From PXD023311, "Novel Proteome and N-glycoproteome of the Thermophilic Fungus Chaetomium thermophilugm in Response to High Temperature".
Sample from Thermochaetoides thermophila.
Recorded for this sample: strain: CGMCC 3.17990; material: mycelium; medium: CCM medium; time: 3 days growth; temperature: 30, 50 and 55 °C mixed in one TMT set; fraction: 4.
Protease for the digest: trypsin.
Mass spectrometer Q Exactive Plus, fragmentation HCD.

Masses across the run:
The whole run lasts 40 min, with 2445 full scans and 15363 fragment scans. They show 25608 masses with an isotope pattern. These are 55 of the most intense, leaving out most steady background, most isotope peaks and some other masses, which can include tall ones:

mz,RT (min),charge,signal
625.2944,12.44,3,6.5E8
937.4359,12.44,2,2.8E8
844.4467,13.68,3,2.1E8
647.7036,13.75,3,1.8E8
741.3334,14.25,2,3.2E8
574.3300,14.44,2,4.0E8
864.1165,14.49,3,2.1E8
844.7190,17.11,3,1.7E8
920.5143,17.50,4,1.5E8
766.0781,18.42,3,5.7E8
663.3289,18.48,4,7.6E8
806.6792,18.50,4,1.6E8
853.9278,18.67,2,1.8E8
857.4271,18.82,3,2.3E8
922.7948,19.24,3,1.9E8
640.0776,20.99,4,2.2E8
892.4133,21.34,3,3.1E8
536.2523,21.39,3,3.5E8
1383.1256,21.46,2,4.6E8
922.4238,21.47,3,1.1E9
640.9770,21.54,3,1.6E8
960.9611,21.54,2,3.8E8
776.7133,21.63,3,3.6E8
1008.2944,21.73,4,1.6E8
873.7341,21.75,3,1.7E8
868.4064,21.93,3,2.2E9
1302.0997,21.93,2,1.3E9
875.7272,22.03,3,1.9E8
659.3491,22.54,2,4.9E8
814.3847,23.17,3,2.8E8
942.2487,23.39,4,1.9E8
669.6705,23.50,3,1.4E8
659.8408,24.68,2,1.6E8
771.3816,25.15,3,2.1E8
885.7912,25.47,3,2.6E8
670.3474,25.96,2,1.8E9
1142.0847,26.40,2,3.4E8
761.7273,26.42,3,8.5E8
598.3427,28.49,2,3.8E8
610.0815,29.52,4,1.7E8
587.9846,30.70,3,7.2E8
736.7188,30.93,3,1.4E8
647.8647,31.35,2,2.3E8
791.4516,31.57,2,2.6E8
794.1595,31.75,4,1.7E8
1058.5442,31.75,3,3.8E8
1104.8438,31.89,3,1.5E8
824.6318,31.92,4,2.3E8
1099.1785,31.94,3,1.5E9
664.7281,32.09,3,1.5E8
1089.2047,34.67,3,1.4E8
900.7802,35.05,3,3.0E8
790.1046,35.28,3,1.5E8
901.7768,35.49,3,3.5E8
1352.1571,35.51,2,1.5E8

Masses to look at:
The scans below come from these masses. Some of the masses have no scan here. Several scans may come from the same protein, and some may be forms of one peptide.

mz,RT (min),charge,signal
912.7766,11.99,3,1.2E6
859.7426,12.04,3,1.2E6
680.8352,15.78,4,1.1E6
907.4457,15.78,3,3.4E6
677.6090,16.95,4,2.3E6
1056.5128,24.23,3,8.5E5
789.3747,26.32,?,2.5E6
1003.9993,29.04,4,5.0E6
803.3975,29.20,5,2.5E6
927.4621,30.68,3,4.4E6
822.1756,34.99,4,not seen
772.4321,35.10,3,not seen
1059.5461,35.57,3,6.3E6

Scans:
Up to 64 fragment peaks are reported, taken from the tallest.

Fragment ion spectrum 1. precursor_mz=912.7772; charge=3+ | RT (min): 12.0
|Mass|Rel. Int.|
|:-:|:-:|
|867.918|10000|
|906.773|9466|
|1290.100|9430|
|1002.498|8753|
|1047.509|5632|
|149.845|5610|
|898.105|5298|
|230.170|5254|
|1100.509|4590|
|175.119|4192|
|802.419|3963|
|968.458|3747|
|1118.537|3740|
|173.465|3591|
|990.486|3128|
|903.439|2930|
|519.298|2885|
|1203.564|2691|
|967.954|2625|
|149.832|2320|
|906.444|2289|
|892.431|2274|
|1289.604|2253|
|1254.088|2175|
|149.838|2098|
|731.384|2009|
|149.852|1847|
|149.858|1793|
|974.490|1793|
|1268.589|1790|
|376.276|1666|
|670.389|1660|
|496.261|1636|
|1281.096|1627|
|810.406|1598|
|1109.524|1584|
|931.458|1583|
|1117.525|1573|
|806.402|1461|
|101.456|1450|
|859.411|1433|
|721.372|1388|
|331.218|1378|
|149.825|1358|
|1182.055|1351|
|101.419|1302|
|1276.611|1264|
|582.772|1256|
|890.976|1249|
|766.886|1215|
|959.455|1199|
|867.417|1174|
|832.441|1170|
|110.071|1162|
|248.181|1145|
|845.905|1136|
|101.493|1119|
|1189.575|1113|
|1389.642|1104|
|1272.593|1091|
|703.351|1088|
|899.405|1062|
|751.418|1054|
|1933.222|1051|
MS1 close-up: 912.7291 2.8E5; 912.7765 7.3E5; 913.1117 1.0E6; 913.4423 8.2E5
Marked peaks: y1+ = 175.119; tag ion = 230.170; b1+ = 331.218; b6++ = 496.261; b3+ = 519.298; b4-H2O+ = 703.351; b4+ = 721.372; y6+ = 731.384; b12++ = 766.886; y7+ = 802.419; b13++ = 810.406; b14-NH3++ = 859.411; b14++ = 867.918; b15++ = 903.439; p-H2O+++ = 906.773; y8+ = 931.458; b16-NH3++ = 959.455; b16++ = 967.954; b16++ isotope = 968.458; b6-NH3+ = 974.490; y9+ = 1002.498; y10-NH3+ = 1100.509; y20++ = 1109.524; y10+ = 1117.525; b20++ = 1182.055; y22++ = 1203.564; b22-H2O++ = 1272.593; y13+ = 1389.642
Candidate: [TMT6plex]-TTSW[Oxidation]NRPTGTGQSDAEATQQAQR (0.90)
From: E3 ubiquitin-protein ligase RSP5 (RSP5, G0S9J5, Chaetomium thermophilum)

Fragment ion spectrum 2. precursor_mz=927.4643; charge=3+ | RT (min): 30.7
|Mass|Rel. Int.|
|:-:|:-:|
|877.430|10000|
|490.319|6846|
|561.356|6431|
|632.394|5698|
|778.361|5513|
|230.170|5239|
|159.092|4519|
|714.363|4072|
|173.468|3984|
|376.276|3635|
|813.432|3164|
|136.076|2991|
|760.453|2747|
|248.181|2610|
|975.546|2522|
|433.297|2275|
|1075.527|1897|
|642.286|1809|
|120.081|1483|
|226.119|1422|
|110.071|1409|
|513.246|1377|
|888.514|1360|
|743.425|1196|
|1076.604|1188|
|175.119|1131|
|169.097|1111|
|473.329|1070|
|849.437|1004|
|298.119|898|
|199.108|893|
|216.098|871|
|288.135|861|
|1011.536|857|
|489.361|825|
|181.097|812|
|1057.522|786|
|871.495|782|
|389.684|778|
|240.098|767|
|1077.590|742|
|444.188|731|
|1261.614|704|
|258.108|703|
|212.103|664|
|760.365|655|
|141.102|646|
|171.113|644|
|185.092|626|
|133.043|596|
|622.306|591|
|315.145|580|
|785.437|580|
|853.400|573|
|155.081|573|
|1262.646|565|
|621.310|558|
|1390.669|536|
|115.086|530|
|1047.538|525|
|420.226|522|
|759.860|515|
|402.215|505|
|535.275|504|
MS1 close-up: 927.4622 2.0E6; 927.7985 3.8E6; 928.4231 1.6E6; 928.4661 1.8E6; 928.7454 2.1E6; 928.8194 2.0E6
Marked peaks: imm(W) = 159.092; internal PT-CO = 171.113; internal PT-H2O = 181.097; internal PT = 199.108; internal SQ = 216.098; tag ion = 230.170; internal QE-H2O = 240.098; internal QE = 258.108; internal TW = 288.135; internal WQ = 315.145; y1+ = 376.276; y2+ = 433.297; internal WQE = 444.188; y3+ = 490.319; internal PTWQ = 513.246; b3+ = 535.275; y4+ = 561.356; y5+ = 632.394; internal PTWQE = 642.286; b5-CH4SO+ = 714.363; y6-NH3+ = 743.425; y6+ = 760.453; b5+ = 778.361; b6-CH4SO+ = 813.432; a6+ = 849.437; b6+ = 877.430; y7+ = 888.514; y8+ = 975.546; b8-CH4SO+ = 1011.536; a8+ = 1047.538; b8-H2O+ = 1057.522; b8+ = 1075.527; b9+ = 1261.614
Candidate: [TMT6plex]-TGM[Oxidation]QDVPTWQEWTSQQAAGGK[TMT6plex] (0.99)
From: Probable Xaa-Pro aminopeptidase P (CTHT_0022480, G0S4E0, Chaetomium thermophilum)

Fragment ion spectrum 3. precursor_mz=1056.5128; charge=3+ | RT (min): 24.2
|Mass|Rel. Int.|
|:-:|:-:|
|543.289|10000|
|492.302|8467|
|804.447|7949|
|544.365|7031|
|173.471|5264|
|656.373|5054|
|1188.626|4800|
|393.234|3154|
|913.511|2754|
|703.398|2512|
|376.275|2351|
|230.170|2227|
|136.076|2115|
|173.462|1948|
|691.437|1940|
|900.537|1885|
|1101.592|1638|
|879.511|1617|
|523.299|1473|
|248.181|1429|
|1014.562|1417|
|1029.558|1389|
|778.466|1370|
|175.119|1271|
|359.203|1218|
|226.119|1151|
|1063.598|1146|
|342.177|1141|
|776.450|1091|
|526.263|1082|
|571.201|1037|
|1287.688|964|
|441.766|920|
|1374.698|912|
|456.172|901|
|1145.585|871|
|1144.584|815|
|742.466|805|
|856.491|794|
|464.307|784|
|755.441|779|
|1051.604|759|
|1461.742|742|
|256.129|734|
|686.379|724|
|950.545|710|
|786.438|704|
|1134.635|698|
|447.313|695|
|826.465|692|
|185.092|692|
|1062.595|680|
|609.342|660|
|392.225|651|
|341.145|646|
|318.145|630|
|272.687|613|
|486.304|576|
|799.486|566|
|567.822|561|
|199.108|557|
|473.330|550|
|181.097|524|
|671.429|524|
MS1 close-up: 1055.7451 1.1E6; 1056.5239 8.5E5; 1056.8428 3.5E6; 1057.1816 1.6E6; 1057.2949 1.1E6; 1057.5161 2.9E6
Marked peaks: imm(Y) = 136.076; y1+ = 175.119; internal TP-H2O = 181.097; internal PS = 185.092; internal TP = 199.108; internal PQ = 226.119; tag ion = 230.170; internal PQD = 341.145; y3-NH3+ = 342.177; y3+ = 359.203; b1+ = 393.234; internal PQDD = 456.172; a2+ = 464.307; b2+ = 492.302; y5-NH3+ = 526.263; y5+ = 543.289; internal PQDDD = 571.201; y6+ = 656.373; b4+ = 703.398; y7+ = 755.441; a5+ = 776.450; b5-H2O+ = 786.438; b5+ = 804.447; y8+ = 856.491; y9+ = 913.511; y10+ = 1014.562; b7+ = 1029.558; y11+ = 1101.592; b8+ = 1144.584; b8+ isotope = 1145.585; y12+ = 1188.626; y13+ = 1287.688
Candidate: [TMT6plex]-YVPNTPQDDDSSSASSVSSTGTVIPSPSR (0.99)
From: Protein phosphatase methylesterase 1 (CTHT_0053880, G0SBK3, Chaetomium thermophilum)

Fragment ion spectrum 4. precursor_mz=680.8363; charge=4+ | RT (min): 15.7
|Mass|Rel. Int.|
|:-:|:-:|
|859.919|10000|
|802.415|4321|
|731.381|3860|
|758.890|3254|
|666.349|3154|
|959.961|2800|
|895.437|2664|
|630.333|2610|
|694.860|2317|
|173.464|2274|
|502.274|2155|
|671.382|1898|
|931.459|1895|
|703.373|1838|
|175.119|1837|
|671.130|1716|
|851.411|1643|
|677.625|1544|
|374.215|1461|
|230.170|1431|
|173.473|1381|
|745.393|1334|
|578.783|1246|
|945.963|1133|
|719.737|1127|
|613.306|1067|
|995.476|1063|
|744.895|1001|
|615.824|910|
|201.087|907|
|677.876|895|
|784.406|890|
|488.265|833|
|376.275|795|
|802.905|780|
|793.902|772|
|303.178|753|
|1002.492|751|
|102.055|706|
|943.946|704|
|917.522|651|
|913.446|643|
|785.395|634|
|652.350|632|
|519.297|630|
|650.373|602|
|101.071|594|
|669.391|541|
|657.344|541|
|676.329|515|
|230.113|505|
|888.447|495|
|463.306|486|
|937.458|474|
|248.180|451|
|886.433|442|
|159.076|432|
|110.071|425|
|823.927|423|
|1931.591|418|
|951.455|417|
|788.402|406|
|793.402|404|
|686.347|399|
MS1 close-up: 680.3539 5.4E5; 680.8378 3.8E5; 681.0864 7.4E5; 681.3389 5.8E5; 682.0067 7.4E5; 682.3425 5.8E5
Compared with scan 1, the neutral mass is about 15.99 Da lighter. Shared peaks include that scan's b3+, y1+, y6+, y7+, y8+ and y9+. Shifted by that mass, divided by the ion's charge: scan 1's b6++ to 488.265, b12++ to 758.890, b14++ to 859.919, b15++ to 895.437, b16++ to 959.961.
Marked peaks: imm(Q) = 101.071; imm(E) = 102.055; internal TG = 159.076; y1+ = 175.119; internal AE = 201.087; internal TQ = 230.113; tag ion = 230.170; y2+ = 303.178; y3+ = 374.215; b6++ = 488.265; y4+ = 502.274; b3+ = 519.297; y5-NH3+ = 613.306; b9++ = 615.824; y5+ = 630.333; b10-H2O++ = 657.344; b10++ = 666.349; p-H2O++++ = 676.329; b11-NH3++ = 686.347; b11++ = 694.860; y6+ = 731.381; b12++ = 758.890; y7-H2O+ = 784.406; y7-NH3+ = 785.395; b13-H2O++ = 793.402; b13-H2O++ isotope = 793.902; y7+ = 802.415; b14-NH3++ = 851.411; b14++ = 859.919; b15-H2O++ = 886.433; b15++ = 895.437; y8-H2O+ = 913.446; y8+ = 931.459; y18++ = 951.455; b16++ = 959.961; b17++ = 995.476; y9+ = 1002.492
Candidate: [TMT6plex]-TTSWNRPTGTGQSDAEATQQAQR (0.99)
From: E3 ubiquitin-protein ligase RSP5 (RSP5, G0S9J5, Chaetomium thermophilum)

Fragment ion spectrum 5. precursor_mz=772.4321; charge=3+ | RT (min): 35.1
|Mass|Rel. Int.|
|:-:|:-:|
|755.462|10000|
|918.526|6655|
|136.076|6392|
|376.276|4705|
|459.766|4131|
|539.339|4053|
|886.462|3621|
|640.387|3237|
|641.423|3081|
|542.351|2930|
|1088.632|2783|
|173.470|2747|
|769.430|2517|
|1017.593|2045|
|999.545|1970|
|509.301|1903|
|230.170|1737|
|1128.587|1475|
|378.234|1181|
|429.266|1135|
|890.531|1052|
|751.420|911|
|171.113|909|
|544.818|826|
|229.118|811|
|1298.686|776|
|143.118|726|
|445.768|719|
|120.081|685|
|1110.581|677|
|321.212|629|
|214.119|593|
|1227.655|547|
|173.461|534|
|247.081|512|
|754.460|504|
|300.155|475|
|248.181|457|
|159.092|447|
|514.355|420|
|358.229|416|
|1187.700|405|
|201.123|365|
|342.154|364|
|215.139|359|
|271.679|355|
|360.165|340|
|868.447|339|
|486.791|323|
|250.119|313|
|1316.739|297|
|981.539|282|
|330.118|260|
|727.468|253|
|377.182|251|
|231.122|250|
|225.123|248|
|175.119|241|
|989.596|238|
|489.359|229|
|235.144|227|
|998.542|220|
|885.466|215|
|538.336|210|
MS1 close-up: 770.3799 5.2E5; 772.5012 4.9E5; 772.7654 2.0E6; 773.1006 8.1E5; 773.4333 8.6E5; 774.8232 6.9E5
Marked peaks: imm(Y) = 136.076; internal VA-CO = 143.118; internal VA = 171.113; internal VE-CO = 201.123; internal VN = 214.119; internal VE = 229.118; tag ion = 230.170; internal AVE = 300.155; b1+ = 358.229; y1+ = 376.276; internal VNY = 377.182; b2+ = 429.266; a3+ = 514.355; y2+ = 539.339; b3+ = 542.351; y3+ = 640.387; b4+ = 641.423; a5+ = 727.468; y4-H2O+ = 751.420; b5+ = 755.462; y4+ = 769.430; y13++ = 886.462; a6+ = 890.531; b6+ = 918.526; a7+ = 989.596; b7+ = 1017.593; b8+ = 1088.632; b9+ = 1187.700; b10+ = 1316.739
Candidate: [TMT6plex]-QALVNYVAVELN[Deamidated]ETYK[TMT6plex] selected as M+2 (0.80); alternatively [TMT6plex]-QALVNYVAVELNETYK[TMT6plex] selected as M+3 (0.10)
Deamidation and a 13C precursor both add about 1 Da.
From: Type 2C protein phosphatase-like protein (CTHT_0005940, G0RY99, Chaetomium thermophilum)

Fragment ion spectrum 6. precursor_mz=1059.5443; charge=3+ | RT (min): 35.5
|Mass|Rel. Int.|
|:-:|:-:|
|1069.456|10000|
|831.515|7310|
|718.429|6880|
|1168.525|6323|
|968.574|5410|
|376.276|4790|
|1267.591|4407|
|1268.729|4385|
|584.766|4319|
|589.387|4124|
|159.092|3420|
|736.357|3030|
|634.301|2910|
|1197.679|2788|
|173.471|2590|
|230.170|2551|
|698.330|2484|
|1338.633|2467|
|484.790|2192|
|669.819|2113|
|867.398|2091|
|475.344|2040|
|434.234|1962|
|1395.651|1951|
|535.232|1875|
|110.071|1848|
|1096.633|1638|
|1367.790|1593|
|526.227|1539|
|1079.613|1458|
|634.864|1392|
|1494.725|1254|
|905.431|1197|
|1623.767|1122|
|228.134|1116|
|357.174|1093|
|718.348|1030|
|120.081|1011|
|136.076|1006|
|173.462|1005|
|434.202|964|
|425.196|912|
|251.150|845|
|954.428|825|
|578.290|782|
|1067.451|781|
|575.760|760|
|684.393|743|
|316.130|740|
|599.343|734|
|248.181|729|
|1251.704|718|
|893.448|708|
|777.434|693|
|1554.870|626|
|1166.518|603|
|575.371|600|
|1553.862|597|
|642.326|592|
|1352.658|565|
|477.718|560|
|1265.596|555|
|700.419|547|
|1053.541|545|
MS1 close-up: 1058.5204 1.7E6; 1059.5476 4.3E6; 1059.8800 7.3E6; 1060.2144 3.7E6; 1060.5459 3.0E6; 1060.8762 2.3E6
Marked peaks: imm(H) = 110.071; imm(W) = 159.092; internal VAG = 228.134; tag ion = 230.170; internal HL = 251.150; internal EW = 316.130; internal LEN = 357.174; y1+ = 376.276; y2+ = 475.344; y6++ = 484.790; y3+ = 589.387; y8++ = 599.343; y9++ = 634.864; y10++ = 684.393; y4-H2O+ = 700.419; y4+ = 718.429; y11++ = 777.434; y5+ = 831.515; y6+ = 968.574; b9+ = 1067.451; y7-NH3+ = 1079.613; y7+ = 1096.633; b10+ = 1166.518; y8+ = 1197.679; b11+ = 1265.596; y10+ = 1367.790; y11+ = 1553.862; y11+ isotope = 1554.870
Candidate: [TMT6plex]-SN[Deamidated]GSGTMSDVVAGVEWVATQHLENVK[TMT6plex] selected as M+2 (0.90)
From: Serine-type endopeptidase-like protein (CTHT_0008160, G0RZZ4, Chaetomium thermophilum)

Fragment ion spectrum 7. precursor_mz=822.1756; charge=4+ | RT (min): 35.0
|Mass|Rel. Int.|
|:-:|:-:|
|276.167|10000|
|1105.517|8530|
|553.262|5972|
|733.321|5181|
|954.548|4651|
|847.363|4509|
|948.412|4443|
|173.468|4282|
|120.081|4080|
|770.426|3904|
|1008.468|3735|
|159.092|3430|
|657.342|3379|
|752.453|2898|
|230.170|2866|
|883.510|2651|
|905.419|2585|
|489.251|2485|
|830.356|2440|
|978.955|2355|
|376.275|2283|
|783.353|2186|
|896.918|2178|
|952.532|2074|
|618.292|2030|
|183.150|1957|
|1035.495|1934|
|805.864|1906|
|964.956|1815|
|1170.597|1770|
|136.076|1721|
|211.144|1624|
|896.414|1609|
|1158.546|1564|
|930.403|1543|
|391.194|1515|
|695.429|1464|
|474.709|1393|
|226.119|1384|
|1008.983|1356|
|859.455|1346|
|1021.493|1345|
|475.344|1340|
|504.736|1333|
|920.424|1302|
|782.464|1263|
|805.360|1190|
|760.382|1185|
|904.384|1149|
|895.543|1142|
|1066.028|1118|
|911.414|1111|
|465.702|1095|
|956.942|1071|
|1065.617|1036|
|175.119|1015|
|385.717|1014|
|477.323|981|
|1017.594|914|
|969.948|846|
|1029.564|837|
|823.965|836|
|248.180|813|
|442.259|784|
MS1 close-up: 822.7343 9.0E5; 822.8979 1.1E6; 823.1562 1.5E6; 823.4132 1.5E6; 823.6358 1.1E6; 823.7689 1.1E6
Marked peaks: imm(Y) = 136.076; imm(W) = 159.092; tag ion = 230.170; y2+ = 475.344; b4+ = 657.342; y4+ = 695.429; y5+ = 752.453; b5+ = 770.426; b6+ = 883.510; y7+ = 952.532; b7+ = 954.548; y8+ = 1065.617
Candidate: [TMT6plex]-DTPNLLAWNGGGC[Carbamidomethyl]SNYSAIIEAGGYK[TMT6plex]V (0.90)
From: Serine-type endopeptidase-like protein (CTHT_0008160, G0RZZ4, Chaetomium thermophilum)

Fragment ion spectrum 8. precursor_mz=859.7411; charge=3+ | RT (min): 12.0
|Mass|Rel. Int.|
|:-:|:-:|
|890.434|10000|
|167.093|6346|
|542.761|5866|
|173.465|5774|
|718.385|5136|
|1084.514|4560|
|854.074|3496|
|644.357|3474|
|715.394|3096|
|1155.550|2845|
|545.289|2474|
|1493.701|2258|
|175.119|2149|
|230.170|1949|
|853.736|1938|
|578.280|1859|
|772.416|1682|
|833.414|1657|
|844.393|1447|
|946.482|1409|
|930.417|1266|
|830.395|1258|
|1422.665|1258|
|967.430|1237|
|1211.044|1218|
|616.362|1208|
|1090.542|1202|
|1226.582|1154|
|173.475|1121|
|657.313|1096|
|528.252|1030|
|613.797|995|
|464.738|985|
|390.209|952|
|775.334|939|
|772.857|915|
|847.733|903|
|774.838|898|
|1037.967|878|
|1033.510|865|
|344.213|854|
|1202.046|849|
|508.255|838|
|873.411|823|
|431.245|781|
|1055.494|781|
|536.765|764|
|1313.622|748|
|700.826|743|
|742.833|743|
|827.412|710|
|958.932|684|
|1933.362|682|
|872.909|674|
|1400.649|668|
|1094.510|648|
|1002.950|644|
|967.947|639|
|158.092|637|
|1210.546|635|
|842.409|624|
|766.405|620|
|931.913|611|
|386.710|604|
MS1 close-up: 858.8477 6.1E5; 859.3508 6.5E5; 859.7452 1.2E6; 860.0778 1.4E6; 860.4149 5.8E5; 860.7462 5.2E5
Marked peaks: y1-NH3+ = 158.092; y1+ = 175.119; tag ion = 230.170; b1+ = 344.213; y4+ = 390.209; b2+ = 431.245; y11++ = 542.761; b3+ = 545.289; y12++ = 578.280; y13++ = 613.797; a4+ = 616.362; b4+ = 644.357; y14++ = 657.313; y15++ = 700.826; b5+ = 715.394; y8+ = 718.385; b6+ = 772.416; y17++ = 772.857; y9+ = 833.414; b16++ = 844.393; p-H2O+++ = 853.736; p-NH3+++ = 854.074; b17++ = 872.909; y10-NH3+ = 873.411; y10+ = 890.434; b18++ = 930.417; y21++ = 931.913; b8+ = 946.482; b19++ = 958.932; y22++ = 967.430; b9+ = 1033.510; b21++ = 1037.967; y11+ = 1084.514; b10+ = 1090.542; b22++ = 1094.510; y12+ = 1155.550; b25++ = 1202.046; y13+ = 1226.582; y14+ = 1313.622; y15+ = 1400.649; b14+ = 1422.665; b15+ = 1493.701
Candidate: [TMT6plex]-NSNVAGSSSGSSSAAH[Carbamidomethyl]GDGSALSGAR (0.90)
From: Protein phosphatase methylesterase 1 (CTHT_0053880, G0SBK3, Chaetomium thermophilum)

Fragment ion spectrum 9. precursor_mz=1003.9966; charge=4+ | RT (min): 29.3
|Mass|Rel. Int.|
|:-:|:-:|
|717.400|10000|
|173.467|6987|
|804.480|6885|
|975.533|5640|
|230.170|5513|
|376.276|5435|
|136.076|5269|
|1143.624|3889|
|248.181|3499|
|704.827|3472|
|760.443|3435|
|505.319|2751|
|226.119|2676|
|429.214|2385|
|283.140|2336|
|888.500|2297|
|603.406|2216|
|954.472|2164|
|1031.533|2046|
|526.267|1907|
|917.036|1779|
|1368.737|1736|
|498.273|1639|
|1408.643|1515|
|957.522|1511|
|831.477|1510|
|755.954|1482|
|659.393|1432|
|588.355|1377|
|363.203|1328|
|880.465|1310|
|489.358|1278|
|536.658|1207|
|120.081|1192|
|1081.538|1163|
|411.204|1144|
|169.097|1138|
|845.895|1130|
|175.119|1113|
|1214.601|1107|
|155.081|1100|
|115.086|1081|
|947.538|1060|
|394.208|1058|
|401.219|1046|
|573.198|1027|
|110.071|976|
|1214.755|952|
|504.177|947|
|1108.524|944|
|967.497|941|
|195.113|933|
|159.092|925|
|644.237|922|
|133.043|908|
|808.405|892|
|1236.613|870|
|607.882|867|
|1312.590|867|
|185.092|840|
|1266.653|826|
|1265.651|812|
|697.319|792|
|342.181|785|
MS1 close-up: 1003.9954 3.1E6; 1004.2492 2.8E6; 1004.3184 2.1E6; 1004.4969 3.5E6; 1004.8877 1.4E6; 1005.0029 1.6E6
Marked peaks: imm(F) = 120.081; imm(Y) = 136.076; internal PG = 155.081; internal PA = 169.097; internal SP = 185.092; internal PP = 195.113; internal PQ = 226.119; tag ion = 230.170; internal PGQ = 283.140; internal PPF = 342.181; internal PPPA = 363.203; y1+ = 376.276; internal PAPQ = 394.208; internal PPFS = 429.214; y2+ = 505.319; internal PPFSP = 526.267; b4+ = 588.355; b5+ = 659.393; y10++ = 704.827; y4+ = 717.400; b6+ = 760.443; b7+ = 831.477; y13++ = 845.895; y5+ = 880.465; b8+ = 888.500; a9+ = 947.538; b9-H2O+ = 957.522; y6+ = 967.497; b9+ = 975.533; y7+ = 1081.538; y18++ = 1108.524; b11+ = 1143.624; b13+ = 1368.737; y10+ = 1408.643
Candidate: [TMT6plex]-TASVATAGSPAPQPPFSPPPAYPGQPN[Deamidated]DNSYPDEK[TMT6plex] selected as M+1 (0.90)
From: Altered inheritance of mitochondria protein 24, mitochondrial (CTHT_0051310, G0SDC7, Chaetomium thermophilum)

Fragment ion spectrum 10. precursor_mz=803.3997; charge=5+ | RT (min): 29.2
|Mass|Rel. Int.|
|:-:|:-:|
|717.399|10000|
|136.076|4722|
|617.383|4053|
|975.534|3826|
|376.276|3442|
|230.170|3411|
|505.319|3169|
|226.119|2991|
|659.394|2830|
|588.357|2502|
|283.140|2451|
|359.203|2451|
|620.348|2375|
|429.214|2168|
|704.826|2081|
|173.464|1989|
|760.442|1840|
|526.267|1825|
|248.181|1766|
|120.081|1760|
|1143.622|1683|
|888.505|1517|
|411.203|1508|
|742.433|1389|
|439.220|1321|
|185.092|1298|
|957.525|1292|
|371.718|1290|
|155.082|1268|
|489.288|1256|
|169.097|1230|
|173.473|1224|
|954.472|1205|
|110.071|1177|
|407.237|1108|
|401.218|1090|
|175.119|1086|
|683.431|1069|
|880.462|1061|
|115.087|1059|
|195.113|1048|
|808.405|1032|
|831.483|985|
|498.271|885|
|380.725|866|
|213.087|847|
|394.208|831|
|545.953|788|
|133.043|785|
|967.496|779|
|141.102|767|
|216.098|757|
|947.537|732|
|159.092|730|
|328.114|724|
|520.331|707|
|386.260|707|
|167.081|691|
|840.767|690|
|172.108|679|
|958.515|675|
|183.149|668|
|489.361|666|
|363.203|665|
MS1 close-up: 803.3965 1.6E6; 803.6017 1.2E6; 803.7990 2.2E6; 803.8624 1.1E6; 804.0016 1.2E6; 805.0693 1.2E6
Marked peaks: imm(F) = 120.081; imm(Y) = 136.076; internal PA-CO = 141.102; internal PG = 155.082; internal SP-H2O = 167.081; internal PA = 169.097; internal SP = 185.092; internal PP = 195.113; internal PN[Deamidated] = 213.087; internal AGS = 216.098; internal PQ = 226.119; tag ion = 230.170; internal PGQ = 283.140; internal PN[Deamidated]D = 328.114; y4++ = 359.203; internal PPPA = 363.203; y1+ = 376.276; internal PAPQ = 394.208; internal PPFS = 429.214; b3+ = 489.288; y2+ = 505.319; internal PPFSP = 526.267; b4+ = 588.357; y3+ = 620.348; b5+ = 659.394; y10++ = 704.826; y4+ = 717.399; b6-H2O+ = 742.433; b6+ = 760.442; b7+ = 831.483; y5+ = 880.462; b8+ = 888.505; a9+ = 947.537; b9-H2O+ = 957.525; y6+ = 967.496; b9+ = 975.534; b11+ = 1143.622
Candidate: [TMT6plex]-TASVATAGSPAPQPPFSPPPAYPGQPN[Deamidated]DNSYPDEK[TMT6plex] selected as M+1 (0.75)
From: Altered inheritance of mitochondria protein 24, mitochondrial (CTHT_0051310, G0SDC7, Chaetomium thermophilum), if the peptide is right

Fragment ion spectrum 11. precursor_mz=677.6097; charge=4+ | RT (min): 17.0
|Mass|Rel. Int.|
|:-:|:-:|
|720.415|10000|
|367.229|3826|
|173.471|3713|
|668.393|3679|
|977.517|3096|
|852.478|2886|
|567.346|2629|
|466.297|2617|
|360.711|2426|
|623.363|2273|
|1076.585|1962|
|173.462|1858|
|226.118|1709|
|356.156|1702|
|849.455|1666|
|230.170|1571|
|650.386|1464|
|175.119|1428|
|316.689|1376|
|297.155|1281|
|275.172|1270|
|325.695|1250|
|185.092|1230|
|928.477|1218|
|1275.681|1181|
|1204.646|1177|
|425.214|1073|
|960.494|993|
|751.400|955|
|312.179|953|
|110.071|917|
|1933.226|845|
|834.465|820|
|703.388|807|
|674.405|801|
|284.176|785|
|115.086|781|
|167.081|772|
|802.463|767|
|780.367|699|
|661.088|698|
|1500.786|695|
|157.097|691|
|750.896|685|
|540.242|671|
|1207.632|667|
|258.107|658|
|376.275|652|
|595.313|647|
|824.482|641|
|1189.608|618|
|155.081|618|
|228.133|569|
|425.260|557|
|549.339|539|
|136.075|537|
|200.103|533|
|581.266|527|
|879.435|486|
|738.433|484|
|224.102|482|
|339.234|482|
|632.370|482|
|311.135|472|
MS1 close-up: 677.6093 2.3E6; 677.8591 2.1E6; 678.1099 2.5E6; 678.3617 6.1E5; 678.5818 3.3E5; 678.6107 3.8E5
Marked peaks: imm(H) = 110.071; internal PG = 155.081; internal PS-CO = 157.097; internal PS-H2O = 167.081; y1+ = 175.119; internal PS = 185.092; internal QA = 200.103; internal PQ = 226.118; internal QV = 228.133; tag ion = 230.170; internal QE = 258.107; b3-H2O++ = 275.172; b3++ = 284.176; internal PQA = 297.155; y2+ = 312.179; b4-H2O++ = 325.695; a1+ = 339.234; internal PGSN = 356.156; y6++ = 360.711; b1+ = 367.229; internal PQAQ = 425.214; y3+ = 425.260; b2+ = 466.297; internal PSPGSN = 540.242; b3-H2O+ = 549.339; b3+ = 567.346; internal PGSNPQ = 581.266; b10-H2O++ = 595.313; y5+ = 623.363; b4-H2O+ = 650.386; b4+ = 668.393; y6-NH3+ = 703.388; y6+ = 720.415; y13++ = 750.896; y13++ isotope = 751.400; a6+ = 824.482; b6-H2O+ = 834.465; y7+ = 849.455; b6+ = 852.478; y17++ = 928.477; y8-NH3+ = 960.494; y8+ = 977.517; y9+ = 1076.585; b10-H2O+ = 1189.608; y10+ = 1204.646; b10+ = 1207.632; y11+ = 1275.681; y13+ = 1500.786
Candidate: [TMT6plex]-HVTTPSPGSNPQAQVQEPPTLHR (0.99)
From: Succinate dehydrogenase assembly factor 4, mitochondrial (CTHT_0000850, G0RYW8, Chaetomium thermophilum)

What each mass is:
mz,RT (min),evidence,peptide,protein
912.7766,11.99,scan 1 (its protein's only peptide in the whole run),[TMT6plex]-TTSW[Oxidation]NRPTGTGQSDAEATQQAQR,RSP5 (rests on one peptide)
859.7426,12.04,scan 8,[TMT6plex]-NSNVAGSSSGSSSAAH[Carbamidomethyl]GDGSALSGAR,Protein phosphatase methylesterase 1 (G0SBK3)
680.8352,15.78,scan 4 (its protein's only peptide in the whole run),[TMT6plex]-TTSWNRPTGTGQSDAEATQQAQR,RSP5 (rests on one peptide)
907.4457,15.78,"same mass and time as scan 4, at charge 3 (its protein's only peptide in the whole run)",[TMT6plex]-TTSWNRPTGTGQSDAEATQQAQR,RSP5 (rests on one peptide)
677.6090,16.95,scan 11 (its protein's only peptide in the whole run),[TMT6plex]-HVTTPSPGSNPQAQVQEPPTLHR,"Succinate dehydrogenase assembly factor 4, mitochondrial (G0RYW8) (rests on one peptide)"
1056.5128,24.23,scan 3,[TMT6plex]-YVPNTPQDDDSSSASSVSSTGTVIPSPSR,Protein phosphatase methylesterase 1 (G0SBK3)
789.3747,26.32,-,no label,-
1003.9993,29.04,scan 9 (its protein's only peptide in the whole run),[TMT6plex]-TASVATAGSPAPQPPFSPPPAYPGQPN[Deamidated]DNSYPDEK[TMT6plex] selected as M+1,"Altered inheritance of mitochondria protein 24, mitochondrial (G0SDC7) (rests on one peptide)"
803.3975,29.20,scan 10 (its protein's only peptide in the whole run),[TMT6plex]-TASVATAGSPAPQPPFSPPPAYPGQPN[Deamidated]DNSYPDEK[TMT6plex] selected as M+1 (uncertain),"Altered inheritance of mitochondria protein 24, mitochondrial (G0SDC7), if the peptide is right (rests on one peptide)"
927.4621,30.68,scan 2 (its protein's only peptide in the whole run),[TMT6plex]-TGM[Oxidation]QDVPTWQEWTSQQAAGGK[TMT6plex],Probable Xaa-Pro aminopeptidase P (G0S4E0) (rests on one peptide)
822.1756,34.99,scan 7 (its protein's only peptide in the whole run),[TMT6plex]-DTPNLLAWNGGGC[Carbamidomethyl]SNYSAIIEAGGYK[TMT6plex]V,Serine-type endopeptidase-like protein (G0RZZ4) (rests on one peptide)
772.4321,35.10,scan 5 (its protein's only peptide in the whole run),[TMT6plex]-QALVNYVAVELN[Deamidated]ETYK[TMT6plex] selected as M+2 (uncertain),Type 2C protein phosphatase-like protein (G0RY99) (rests on one peptide)
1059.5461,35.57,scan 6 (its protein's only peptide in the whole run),[TMT6plex]-SN[Deamidated]GSGTMSDVVAGVEWVATQHLENVK[TMT6plex] selected as M+2,Serine-type endopeptidase-like protein (G0RZZ4) (rests on one peptide)

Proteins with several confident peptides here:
- Scans 3 and 8: 2 peptides of Protein phosphatase methylesterase 1 (CTHT_0053880, G0SBK3, Chaetomium thermophilum). These scans cover residues 49-77 and 327-352 of its 463 residues.
- Scans 6 and 7: 2 peptides of Serine-type endopeptidase-like protein (CTHT_0008160, G0RZZ4, Chaetomium thermophilum). These scans cover residues 252-277 and 442-468 of its 532 residues.